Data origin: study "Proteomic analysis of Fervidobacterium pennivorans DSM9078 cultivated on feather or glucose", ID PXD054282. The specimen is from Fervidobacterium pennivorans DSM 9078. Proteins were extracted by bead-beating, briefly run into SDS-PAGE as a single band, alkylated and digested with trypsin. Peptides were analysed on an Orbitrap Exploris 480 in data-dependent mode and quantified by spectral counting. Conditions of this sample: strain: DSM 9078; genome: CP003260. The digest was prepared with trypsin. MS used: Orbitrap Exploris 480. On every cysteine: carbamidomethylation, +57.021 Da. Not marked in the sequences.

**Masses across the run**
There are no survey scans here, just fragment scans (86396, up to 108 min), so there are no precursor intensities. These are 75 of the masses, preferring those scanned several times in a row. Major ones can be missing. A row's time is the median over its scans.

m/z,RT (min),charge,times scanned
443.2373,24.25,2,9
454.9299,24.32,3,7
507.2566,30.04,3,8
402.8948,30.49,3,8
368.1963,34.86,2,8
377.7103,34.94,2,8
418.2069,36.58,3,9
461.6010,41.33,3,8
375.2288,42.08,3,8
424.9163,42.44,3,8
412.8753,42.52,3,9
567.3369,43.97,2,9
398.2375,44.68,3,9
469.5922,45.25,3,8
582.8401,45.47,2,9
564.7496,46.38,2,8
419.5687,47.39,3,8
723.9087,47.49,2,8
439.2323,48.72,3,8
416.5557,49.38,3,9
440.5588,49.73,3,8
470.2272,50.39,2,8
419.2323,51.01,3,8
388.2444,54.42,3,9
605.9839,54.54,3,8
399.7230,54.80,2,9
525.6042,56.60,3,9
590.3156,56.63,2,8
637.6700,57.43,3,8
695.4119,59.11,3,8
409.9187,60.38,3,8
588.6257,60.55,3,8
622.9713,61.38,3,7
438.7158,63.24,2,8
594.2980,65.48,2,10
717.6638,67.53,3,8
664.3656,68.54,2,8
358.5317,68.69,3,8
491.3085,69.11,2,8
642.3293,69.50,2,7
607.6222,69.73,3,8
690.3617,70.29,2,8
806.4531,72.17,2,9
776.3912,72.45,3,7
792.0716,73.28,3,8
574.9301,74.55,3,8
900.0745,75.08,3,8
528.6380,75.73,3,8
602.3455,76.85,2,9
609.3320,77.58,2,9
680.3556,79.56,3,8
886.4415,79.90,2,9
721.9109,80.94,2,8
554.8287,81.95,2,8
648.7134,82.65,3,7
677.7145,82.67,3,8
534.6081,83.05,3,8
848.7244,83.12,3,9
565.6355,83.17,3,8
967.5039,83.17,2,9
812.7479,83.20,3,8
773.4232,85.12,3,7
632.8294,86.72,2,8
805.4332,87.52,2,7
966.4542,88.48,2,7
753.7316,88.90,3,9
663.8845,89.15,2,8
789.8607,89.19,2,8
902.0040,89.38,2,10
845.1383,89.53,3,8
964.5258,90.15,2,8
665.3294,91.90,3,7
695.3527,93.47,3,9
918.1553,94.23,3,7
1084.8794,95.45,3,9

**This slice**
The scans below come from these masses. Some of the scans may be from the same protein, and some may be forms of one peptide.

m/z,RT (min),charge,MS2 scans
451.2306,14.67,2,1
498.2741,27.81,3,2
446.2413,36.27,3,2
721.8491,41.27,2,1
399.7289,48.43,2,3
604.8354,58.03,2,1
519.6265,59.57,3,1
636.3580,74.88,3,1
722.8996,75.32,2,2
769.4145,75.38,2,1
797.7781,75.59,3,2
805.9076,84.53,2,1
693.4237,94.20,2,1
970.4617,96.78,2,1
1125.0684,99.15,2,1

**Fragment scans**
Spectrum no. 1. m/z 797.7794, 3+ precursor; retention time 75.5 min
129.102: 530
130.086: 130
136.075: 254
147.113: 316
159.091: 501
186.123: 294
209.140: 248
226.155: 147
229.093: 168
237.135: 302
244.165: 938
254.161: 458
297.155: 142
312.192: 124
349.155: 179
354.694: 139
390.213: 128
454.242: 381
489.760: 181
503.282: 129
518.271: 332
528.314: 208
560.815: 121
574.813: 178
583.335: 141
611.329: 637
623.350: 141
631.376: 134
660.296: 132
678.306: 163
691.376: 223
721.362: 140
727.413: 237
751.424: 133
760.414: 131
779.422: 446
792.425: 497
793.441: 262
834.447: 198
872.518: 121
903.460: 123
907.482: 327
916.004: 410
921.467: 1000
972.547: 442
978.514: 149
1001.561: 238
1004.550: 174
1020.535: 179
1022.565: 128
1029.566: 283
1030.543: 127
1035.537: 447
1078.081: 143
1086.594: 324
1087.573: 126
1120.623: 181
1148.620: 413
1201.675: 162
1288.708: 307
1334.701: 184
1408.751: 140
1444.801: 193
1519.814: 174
Best hit: NPHVSSVILGVSSLEQLKENIK
Probability correct: 99%
From: Oxidoreductase, aryl-alcohol dehydrogenase like protein (Ferpe_1012, H9UC78)
Explained peaks: 129.102: y1-H2O; 130.086: y1-NH3; 147.113: y1; 503.282: y4; 631.376: y5; 721.362: b7; 727.413: y20 3+; 760.414: b15 2+; 834.447: b8; 872.518: y7; 972.547: y18 2+; 1001.561: y8; 1004.550: b10; 1086.594: b11-NH3; 1201.675: y10; 1288.708: y11; 1444.801: y13; 1519.814: b15

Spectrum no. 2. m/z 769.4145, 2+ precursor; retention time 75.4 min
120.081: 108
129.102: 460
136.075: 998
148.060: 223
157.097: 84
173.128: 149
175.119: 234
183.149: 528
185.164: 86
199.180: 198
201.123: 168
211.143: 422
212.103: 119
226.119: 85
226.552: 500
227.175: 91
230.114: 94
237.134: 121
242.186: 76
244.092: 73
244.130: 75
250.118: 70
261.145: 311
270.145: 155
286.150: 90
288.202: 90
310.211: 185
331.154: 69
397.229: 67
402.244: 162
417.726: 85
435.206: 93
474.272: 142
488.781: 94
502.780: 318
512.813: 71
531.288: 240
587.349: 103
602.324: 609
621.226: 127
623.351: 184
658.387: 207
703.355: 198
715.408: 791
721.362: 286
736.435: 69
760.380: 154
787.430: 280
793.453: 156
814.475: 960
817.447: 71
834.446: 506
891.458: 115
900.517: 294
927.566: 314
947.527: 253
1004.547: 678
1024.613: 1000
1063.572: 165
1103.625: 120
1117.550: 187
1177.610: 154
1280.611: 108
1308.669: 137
Compared with scan 1, this peptide measures about 853.50 Da lighter. The peaks in common include that scan's b7, b8 and b10. Shifted by that mass: scan 1's y8 to 148.060 (y1 here), y11 to 435.206 (y4 here).
Best hit: NPHVSSVILGVSSLE
Probability correct: 99%
From: Oxidoreductase, aryl-alcohol dehydrogenase like protein (Ferpe_1012, H9UC78)
Explained peaks: 148.060: y1; 212.103: b2; 226.119: int GVS-H2O; 244.130: int GVS; 261.145: y2; 331.154: b3-H2O; 417.726: b8 2+; 435.206: y4; 474.272: b9 2+; 502.780: b10 2+; 703.355: b7-H2O; 721.362: b7; 834.446: b8; 947.527: b9; 1004.547: b10; 1103.625: b11

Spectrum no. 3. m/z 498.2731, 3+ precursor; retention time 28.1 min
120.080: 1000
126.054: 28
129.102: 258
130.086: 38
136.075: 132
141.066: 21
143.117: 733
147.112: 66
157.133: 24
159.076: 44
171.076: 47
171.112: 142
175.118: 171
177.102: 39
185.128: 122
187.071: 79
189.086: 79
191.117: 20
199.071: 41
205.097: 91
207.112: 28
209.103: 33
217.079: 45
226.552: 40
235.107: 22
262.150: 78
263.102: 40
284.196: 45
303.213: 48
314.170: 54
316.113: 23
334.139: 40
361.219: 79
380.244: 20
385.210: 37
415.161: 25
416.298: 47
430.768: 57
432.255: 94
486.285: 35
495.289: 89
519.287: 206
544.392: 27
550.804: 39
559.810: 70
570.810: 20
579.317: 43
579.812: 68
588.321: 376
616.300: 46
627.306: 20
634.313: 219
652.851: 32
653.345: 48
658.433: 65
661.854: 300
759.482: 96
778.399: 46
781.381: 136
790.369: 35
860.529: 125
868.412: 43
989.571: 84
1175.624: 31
Best hit: GIFGEETTNKIKR
Probability correct: 99%
From: Oxidoreductase, aryl-alcohol dehydrogenase like protein (Ferpe_1012, H9UC78)
Explained peaks: 120.080: immonium F; 143.117: a2; 159.076: int GE-CO; 171.112: b2; 175.118: y1; 177.102: int FG-CO; 187.071: int GE; 205.097: int FG; 303.213: y2; 316.113: int GEE; 334.139: int FGE; 380.244: y6 2+; 416.298: y3; 430.768: y7 2+; 486.285: y8-H2O 2+; 495.289: y8 2+; 544.392: y4; 550.804: y9-H2O 2+; 559.810: y9 2+; 579.317: y10-H2O 2+; 579.812: y10-NH3 2+; 588.321: y10 2+; 652.851: y11-H2O 2+; 653.345: y11-NH3 2+; 658.433: y5; 661.854: y11 2+; 759.482: y6; 860.529: y7; 989.571: y8; 1175.624: y10
Probably co-isolated: ESFDSAVSR [z=2] - 217.079: b2; 262.150: y2; 361.219: y3; 432.255: y4; 519.287: y5; 634.313: y6; 781.381: y7; 868.412: y8

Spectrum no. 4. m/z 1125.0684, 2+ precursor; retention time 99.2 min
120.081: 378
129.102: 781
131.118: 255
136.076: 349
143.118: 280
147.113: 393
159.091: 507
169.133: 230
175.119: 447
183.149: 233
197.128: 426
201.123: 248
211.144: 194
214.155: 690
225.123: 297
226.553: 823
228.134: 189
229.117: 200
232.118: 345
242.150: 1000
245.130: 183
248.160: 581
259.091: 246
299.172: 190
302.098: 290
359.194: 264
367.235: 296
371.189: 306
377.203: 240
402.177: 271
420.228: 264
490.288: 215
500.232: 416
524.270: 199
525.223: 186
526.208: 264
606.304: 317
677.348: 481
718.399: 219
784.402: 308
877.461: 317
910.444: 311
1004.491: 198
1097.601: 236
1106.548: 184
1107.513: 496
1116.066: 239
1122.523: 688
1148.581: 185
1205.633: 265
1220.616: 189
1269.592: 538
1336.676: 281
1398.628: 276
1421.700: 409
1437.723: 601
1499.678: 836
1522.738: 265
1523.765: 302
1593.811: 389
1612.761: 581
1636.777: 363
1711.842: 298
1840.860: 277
Best hit: QIADDLGVTMSQLSIAWCLK
Probability correct: 99%
From: Oxidoreductase, aryl-alcohol dehydrogenase like protein (Ferpe_1012, H9UC78)
Explained peaks: 129.102: y1-H2O; 147.113: y1; 159.091: immonium W; 214.155: a2; 225.123: b2-NH3; 242.150: b2; 302.098: int ADD; 420.228: y3; 606.304: y4; 677.348: y5; 877.461: y7; 1004.491: y18 2+; 1116.066: parent-H2O 2+; 1205.633: y10; 1336.676: y11; 1437.723: y12; 1593.811: y14

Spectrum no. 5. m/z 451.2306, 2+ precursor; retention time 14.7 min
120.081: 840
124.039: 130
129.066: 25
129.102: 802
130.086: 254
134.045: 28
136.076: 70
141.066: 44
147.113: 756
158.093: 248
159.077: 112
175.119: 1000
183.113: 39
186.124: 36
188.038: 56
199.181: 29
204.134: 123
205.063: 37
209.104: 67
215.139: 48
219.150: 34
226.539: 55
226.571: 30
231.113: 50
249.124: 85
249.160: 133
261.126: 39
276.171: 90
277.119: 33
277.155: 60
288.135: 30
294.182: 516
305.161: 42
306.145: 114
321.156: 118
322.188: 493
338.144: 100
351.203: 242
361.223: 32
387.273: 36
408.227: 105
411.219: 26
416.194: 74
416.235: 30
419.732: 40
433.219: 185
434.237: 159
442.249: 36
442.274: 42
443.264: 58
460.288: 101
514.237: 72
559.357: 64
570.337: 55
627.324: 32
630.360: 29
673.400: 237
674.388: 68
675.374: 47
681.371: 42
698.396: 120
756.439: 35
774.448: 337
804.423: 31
Best hit: no peptide assigned
Some peaks fit a peptide that may have been co-isolated: KTNVVVSR [z=2] - 175.119: y1; 443.264: b4; 460.288: y4; 559.357: y5; 673.400: y6; 774.448: y7

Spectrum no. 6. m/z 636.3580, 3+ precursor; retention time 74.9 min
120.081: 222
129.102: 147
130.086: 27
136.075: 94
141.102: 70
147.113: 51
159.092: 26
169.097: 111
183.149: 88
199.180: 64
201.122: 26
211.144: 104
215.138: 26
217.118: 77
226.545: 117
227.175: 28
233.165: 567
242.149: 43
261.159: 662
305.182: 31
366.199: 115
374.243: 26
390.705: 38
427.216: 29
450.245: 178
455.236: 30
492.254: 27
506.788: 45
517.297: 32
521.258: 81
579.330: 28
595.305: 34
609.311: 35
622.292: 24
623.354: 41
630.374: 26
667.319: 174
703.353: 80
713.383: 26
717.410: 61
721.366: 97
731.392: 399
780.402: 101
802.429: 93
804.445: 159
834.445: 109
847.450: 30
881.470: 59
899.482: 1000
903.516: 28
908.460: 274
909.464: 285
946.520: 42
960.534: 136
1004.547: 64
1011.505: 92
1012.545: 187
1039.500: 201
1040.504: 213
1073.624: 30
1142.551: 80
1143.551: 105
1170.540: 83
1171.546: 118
Compared with scan 2, this peptide measures about 369.24 Da heavier. Shared peaks include scan 2's b7, b8 and b10. Shifted by that mass: scan 2's y1 to 517.297 (y4 here), y2 to 630.374 (y5 here), y4 to 804.445 (y7 here).
Best hit: NPHVSSVILGVSSLEQLK
Probability correct: 90%
From: Oxidoreductase, aryl-alcohol dehydrogenase like protein (Ferpe_1012, H9UC78)
Explained peaks: 129.102: y1-H2O; 130.086: y1-NH3; 147.113: y1; 517.297: y4; 622.292: b6; 630.374: y5; 703.353: b7-H2O; 717.410: y6; 721.366: b7; 804.445: y7; 834.445: b8; 903.516: y8; 960.534: y9; 1004.547: b10; 1073.624: y10

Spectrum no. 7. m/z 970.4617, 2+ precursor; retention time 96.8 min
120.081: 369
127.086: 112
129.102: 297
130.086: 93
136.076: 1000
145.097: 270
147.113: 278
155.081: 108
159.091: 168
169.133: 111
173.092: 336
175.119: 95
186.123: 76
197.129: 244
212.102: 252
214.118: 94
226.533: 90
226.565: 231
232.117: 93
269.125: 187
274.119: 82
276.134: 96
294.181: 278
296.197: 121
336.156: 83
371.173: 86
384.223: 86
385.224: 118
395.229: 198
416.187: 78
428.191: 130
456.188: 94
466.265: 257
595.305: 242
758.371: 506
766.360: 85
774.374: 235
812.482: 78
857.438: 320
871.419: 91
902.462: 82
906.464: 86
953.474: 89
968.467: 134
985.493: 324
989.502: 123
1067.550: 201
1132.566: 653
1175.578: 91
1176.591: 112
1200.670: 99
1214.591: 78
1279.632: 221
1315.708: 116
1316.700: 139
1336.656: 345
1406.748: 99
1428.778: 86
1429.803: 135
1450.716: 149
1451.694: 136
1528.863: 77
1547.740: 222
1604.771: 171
Best hit: TAYGPNGFFQVYEATFK
Probability correct: 99%
From: Uncharacterized protein (Ferpe_0498, H9UAU3)
Explained peaks: 120.081: immonium F; 129.102: y1-H2O; 130.086: y1-NH3; 136.076: immonium Y; 145.097: a2; 147.113: y1; 155.081: b2-H2O; 173.092: b2; 212.102: int PN; 269.125: int GPN; 276.134: int FQ; 294.181: y2; 336.156: b3; 395.229: y3; 466.265: y4; 595.305: y5; 758.371: y6; 774.374: y13 2+; 857.438: y7; 968.467: y8-NH3; 985.493: y8; 1132.566: y9; 1279.632: y10; 1336.656: y11; 1547.740: y13; 1604.771: y14

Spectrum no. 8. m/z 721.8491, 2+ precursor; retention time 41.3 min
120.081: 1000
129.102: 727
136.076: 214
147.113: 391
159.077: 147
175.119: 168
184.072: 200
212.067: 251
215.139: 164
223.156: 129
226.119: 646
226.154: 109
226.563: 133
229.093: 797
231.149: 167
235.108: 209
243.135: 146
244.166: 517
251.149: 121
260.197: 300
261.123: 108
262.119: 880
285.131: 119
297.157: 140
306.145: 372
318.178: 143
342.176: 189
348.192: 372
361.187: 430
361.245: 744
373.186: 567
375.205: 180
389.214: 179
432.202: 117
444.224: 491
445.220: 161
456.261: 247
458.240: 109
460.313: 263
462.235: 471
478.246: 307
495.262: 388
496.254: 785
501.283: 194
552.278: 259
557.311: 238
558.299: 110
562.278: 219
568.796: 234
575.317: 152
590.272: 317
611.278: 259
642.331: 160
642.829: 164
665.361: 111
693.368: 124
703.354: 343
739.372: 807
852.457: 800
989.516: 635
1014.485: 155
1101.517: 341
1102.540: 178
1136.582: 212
Best hit: NNISGEYIYANGK
Probability correct: 90%
From: Uncharacterized protein (Ferpe_0255, H9UA58)
Explained peaks: 129.102: y1-H2O; 136.076: immonium Y; 147.113: y1; 212.067: b2-NH3; 229.093: b2; 318.178: y3; 342.176: b3; 389.214: y4; 552.278: y5; 665.361: y6; 1014.485: y9; 1101.517: y10
Probably co-isolated: SAFFHIKDTYGR [z=2] - 159.077: b2; 175.119: y1; 306.145: b3; 496.254: y4; 590.272: b5; 611.278: y5; 703.354: b6; 739.372: y6; 852.457: y7; 989.516: y8; 1136.582: y9

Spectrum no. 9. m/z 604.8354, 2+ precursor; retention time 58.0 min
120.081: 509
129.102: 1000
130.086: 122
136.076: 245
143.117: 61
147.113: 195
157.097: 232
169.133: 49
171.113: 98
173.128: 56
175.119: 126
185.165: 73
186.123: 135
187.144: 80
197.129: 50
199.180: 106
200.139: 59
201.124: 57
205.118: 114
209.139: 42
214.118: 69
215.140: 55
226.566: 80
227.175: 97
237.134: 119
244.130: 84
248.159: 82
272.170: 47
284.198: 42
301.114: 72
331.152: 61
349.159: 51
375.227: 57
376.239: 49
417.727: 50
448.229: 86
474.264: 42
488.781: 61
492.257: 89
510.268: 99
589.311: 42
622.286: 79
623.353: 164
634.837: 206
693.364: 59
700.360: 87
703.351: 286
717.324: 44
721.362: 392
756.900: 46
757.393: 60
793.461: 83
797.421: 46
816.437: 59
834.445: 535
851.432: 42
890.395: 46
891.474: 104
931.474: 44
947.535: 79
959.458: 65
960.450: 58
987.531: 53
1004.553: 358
Compared with scan 2, this peptide measures about 329.16 Da lighter. Recurring here: that scan's b7, b8, b8 2+, b9, b9 2+ and b10.
Best hit: NPHVSSVILGVS
Probability correct: 99%
From: Oxidoreductase, aryl-alcohol dehydrogenase like protein (Ferpe_1012, H9UC78)
Explained peaks: 205.118: y2; 244.130: y3-H2O; 284.198: int ILG; 331.152: b3-H2O; 349.159: b3; 375.227: y4; 417.727: b8 2+; 448.229: b4; 474.264: b9 2+; 622.286: b6; 693.364: a7; 703.351: b7-H2O; 721.362: b7; 816.437: b8-H2O; 834.445: b8; 947.535: b9; 987.531: b10-NH3; 1004.553: b10

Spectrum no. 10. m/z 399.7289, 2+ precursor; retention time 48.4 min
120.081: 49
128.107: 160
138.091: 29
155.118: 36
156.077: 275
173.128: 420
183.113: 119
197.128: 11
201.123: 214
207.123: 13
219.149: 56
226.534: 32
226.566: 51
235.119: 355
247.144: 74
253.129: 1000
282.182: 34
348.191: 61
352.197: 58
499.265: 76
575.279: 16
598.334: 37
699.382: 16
Best hit: no confident match

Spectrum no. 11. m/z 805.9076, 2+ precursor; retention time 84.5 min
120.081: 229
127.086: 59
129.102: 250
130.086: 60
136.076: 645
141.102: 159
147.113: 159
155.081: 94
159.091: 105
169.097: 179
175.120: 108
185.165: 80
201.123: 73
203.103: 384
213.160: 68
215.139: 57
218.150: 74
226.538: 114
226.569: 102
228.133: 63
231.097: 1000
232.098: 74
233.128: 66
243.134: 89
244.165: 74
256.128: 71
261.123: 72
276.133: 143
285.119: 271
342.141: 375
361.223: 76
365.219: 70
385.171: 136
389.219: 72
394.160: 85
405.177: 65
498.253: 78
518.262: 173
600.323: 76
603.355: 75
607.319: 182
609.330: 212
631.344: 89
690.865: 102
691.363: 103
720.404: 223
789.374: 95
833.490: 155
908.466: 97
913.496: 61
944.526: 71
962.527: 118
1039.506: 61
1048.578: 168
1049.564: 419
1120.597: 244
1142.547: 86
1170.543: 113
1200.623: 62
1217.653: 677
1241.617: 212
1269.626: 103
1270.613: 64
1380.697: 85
Best hit: TEYPASEILNQFAK
Probability correct: 99%
From: Uncharacterized protein (Ferpe_0255, H9UA58)
Explained peaks: 120.081: immonium F; 129.102: y1-H2O; 130.086: y1-NH3; 136.076: immonium Y; 141.102: int PA-CO; 147.113: y1; 169.097: int PA; 201.123: y2-NH3; 203.103: a2; 215.139: int EI-CO; 218.150: y2; 228.133: int LN; 231.097: b2; 232.098: b2 13C; 233.128: int YP-CO; 243.134: int EI; 256.128: int PAS; 261.123: int YP; 276.133: int QF; 365.219: y3; 385.171: int PASE; 394.160: b3; 498.253: int PASEI; 600.323: y11-H2O 2+; 607.319: y5; 609.330: y11 2+; 690.865: y12 2+; 691.363: y12 2+ 13C; 720.404: y6; 833.490: y7; 944.526: y8-H2O; 962.527: y8; 1049.564: y9; 1120.597: y10; 1200.623: y11-NH3; 1217.653: y11

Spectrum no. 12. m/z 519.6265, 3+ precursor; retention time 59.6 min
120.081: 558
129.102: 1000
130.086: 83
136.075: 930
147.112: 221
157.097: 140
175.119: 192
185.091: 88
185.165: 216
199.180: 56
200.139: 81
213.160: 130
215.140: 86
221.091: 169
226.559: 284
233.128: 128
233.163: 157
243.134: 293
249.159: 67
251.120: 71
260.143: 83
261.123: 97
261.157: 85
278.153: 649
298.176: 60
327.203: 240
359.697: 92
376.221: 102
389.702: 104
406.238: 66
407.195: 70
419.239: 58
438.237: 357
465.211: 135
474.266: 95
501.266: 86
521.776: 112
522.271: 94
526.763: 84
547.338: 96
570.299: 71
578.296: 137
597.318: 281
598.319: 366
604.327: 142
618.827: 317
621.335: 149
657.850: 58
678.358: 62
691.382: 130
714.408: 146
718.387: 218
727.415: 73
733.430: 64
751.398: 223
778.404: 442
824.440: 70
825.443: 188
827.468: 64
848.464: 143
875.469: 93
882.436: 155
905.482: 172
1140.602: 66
Best hit: KLYGFVDSVKFPR selected as M+1
Probability correct: 85%
Next best: something unlisted (15%)
From: Uncharacterized protein (Ferpe_0255, H9UA58)
Explained peaks: 120.081: immonium F; 136.075: immonium Y; 175.119: y1; 419.239: y3; 474.266: y8 2+; 547.338: y4; 657.850: y11 2+; 691.382: b12 2+; 733.430: y6; 848.464: y7

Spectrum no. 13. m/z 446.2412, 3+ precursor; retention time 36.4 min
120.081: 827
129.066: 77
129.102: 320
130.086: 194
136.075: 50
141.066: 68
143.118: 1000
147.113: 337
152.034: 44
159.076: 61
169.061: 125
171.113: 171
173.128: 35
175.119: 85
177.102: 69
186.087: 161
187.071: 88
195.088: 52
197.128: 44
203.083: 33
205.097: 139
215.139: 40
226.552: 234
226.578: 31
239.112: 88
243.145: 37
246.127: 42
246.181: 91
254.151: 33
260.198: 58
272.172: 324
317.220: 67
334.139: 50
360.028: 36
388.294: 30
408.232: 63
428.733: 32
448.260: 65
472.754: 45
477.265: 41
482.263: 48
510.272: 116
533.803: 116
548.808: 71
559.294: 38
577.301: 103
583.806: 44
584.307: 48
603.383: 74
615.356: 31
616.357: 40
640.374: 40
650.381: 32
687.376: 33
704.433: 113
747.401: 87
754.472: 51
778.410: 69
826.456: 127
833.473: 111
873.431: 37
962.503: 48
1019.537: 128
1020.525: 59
Relative to scan 3, this peptide measures about 156.10 Da lighter. The peaks in common include that scan's b2. Shifted by that mass: that scan's y2 to 147.113 (y1 here), y3 to 260.198 (y2 here), y4 to 388.294 (y3 here), y6 to 603.383 (y5 here), y7 to 704.433 (y6 here).
Best hit: GIFGEETTNKIK
Probability correct: 99%
From: Oxidoreductase, aryl-alcohol dehydrogenase like protein (Ferpe_1012, H9UC78)
Explained peaks: 120.081: immonium F; 129.102: y1-H2O; 130.086: y1-NH3; 143.118: a2; 147.113: y1; 159.076: int GE-CO; 169.061: int GE-H2O; 171.113: b2; 177.102: int FG-CO; 187.071: int GE; 205.097: int FG; 243.145: int NK; 260.198: y2; 334.139: int FGE; 388.294: y3; 408.232: y7-H2O 2+; 472.754: y8-H2O 2+; 510.272: y9 2+; 583.806: y10 2+; 584.307: y10 2+ 13C; 603.383: y5; 704.433: y6; 833.473: y7; 1019.537: y9

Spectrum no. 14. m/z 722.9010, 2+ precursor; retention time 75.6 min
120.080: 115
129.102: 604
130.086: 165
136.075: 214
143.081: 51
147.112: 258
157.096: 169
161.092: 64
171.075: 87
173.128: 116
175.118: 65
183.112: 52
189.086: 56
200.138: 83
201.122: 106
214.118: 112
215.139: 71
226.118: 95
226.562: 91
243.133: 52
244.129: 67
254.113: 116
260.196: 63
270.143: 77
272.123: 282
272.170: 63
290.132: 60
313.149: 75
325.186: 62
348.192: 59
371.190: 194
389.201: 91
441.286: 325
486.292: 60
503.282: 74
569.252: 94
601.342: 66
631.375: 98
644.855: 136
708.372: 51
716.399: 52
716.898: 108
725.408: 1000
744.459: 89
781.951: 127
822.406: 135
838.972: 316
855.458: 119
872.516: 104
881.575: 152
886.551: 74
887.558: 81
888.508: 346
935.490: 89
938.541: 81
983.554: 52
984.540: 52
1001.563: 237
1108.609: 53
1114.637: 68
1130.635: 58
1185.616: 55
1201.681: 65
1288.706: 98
Compared with scan 1, the neutral mass is about 946.53 Da lighter. Shared peaks include that scan's y1, y4, y5, y7, y8, y10 and y11.
Best hit: GVSSLEQLKENIK
Probability correct: 99%
From: Oxidoreductase, aryl-alcohol dehydrogenase like protein (Ferpe_1012, H9UC78)
Explained peaks: 129.102: a2; 130.086: y1-NH3; 147.112: y1; 157.096: b2; 226.118: b3-H2O; 244.129: b3; 260.196: y2; 313.149: b4-H2O; 371.190: int LEQ; 503.282: y4; 601.342: y10 2+; 631.375: y5; 644.855: y11 2+; 744.459: y6; 872.516: y7; 983.554: y8-H2O; 984.540: y8-NH3; 1001.563: y8; 1114.637: y9; 1185.616: b11; 1201.681: y10; 1288.706: y11

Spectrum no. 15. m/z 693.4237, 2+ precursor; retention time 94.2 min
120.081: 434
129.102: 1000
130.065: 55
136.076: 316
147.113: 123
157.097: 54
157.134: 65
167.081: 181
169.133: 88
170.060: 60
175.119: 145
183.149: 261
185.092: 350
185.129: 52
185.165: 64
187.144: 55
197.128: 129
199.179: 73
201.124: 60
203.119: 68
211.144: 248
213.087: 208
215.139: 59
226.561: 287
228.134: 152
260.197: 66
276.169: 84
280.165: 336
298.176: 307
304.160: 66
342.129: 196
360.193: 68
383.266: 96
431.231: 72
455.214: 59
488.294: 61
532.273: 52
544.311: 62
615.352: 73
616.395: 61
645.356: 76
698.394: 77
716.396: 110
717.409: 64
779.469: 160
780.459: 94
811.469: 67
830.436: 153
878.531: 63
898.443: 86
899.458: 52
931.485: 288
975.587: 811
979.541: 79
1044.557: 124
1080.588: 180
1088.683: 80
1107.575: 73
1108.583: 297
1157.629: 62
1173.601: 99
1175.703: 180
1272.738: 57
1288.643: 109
Best hit: IPSLPVYALATLK
Probability correct: 99%
From: Uncharacterized protein (Ferpe_0255, H9UA58)
Explained peaks: 129.102: y1-H2O; 136.076: immonium Y; 147.113: y1; 183.149: a2; 211.144: b2; 260.197: y2; 280.165: b3-H2O; 298.176: b3; 360.193: int PVY; 431.231: int PVYA; 488.294: y9 2+; 544.311: int PVYAL; 615.352: int PVYALA; 616.395: y6; 779.469: y7; 878.531: y8; 975.587: y9; 1088.683: y10; 1175.703: y11; 1272.738: y12

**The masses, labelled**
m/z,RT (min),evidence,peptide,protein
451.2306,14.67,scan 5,unknown,-
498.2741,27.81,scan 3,GIFGEETTNKIKR,"Oxidoreductase, aryl-alcohol dehydrogenase like protein (H9UC78)"
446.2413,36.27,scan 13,GIFGEETTNKIK,"Oxidoreductase, aryl-alcohol dehydrogenase like protein (H9UC78)"
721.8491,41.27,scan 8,NNISGEYIYANGK,Uncharacterized protein (H9UA58)
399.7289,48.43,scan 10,unknown,-
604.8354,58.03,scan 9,NPHVSSVILGVS,"Oxidoreductase, aryl-alcohol dehydrogenase like protein (H9UC78)"
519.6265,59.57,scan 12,KLYGFVDSVKFPR selected as M+1,Uncharacterized protein (H9UA58)
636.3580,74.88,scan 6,NPHVSSVILGVSSLEQLK,"Oxidoreductase, aryl-alcohol dehydrogenase like protein (H9UC78)"
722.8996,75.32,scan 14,GVSSLEQLKENIK,"Oxidoreductase, aryl-alcohol dehydrogenase like protein (H9UC78)"
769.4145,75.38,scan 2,NPHVSSVILGVSSLE,"Oxidoreductase, aryl-alcohol dehydrogenase like protein (H9UC78)"
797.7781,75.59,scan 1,NPHVSSVILGVSSLEQLKENIK,"Oxidoreductase, aryl-alcohol dehydrogenase like protein (H9UC78)"
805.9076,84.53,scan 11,TEYPASEILNQFAK,Uncharacterized protein (H9UA58)
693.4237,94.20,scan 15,IPSLPVYALATLK,Uncharacterized protein (H9UA58)
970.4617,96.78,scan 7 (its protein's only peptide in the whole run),TAYGPNGFFQVYEATFK,Uncharacterized protein (H9UAU3) (rests on one peptide)
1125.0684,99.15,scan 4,QIADDLGVTMSQLSIAWCLK,"Oxidoreductase, aryl-alcohol dehydrogenase like protein (H9UC78)"

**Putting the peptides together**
- Scans 1, 2, 3, 4, 6, 9, 13 and 14: 8 peptides of Oxidoreductase, aryl-alcohol dehydrogenase like protein (Ferpe_1012, H9UC78). These scans cover residues 241-253 and 256-297 of its 317 residues.
- Scans 8, 11, 12 and 15: 4 peptides of Uncharacterized protein (Ferpe_0255, H9UA58). These scans cover residues 120-132, 227-240, 255-267 and 395-407 of its 453 residues.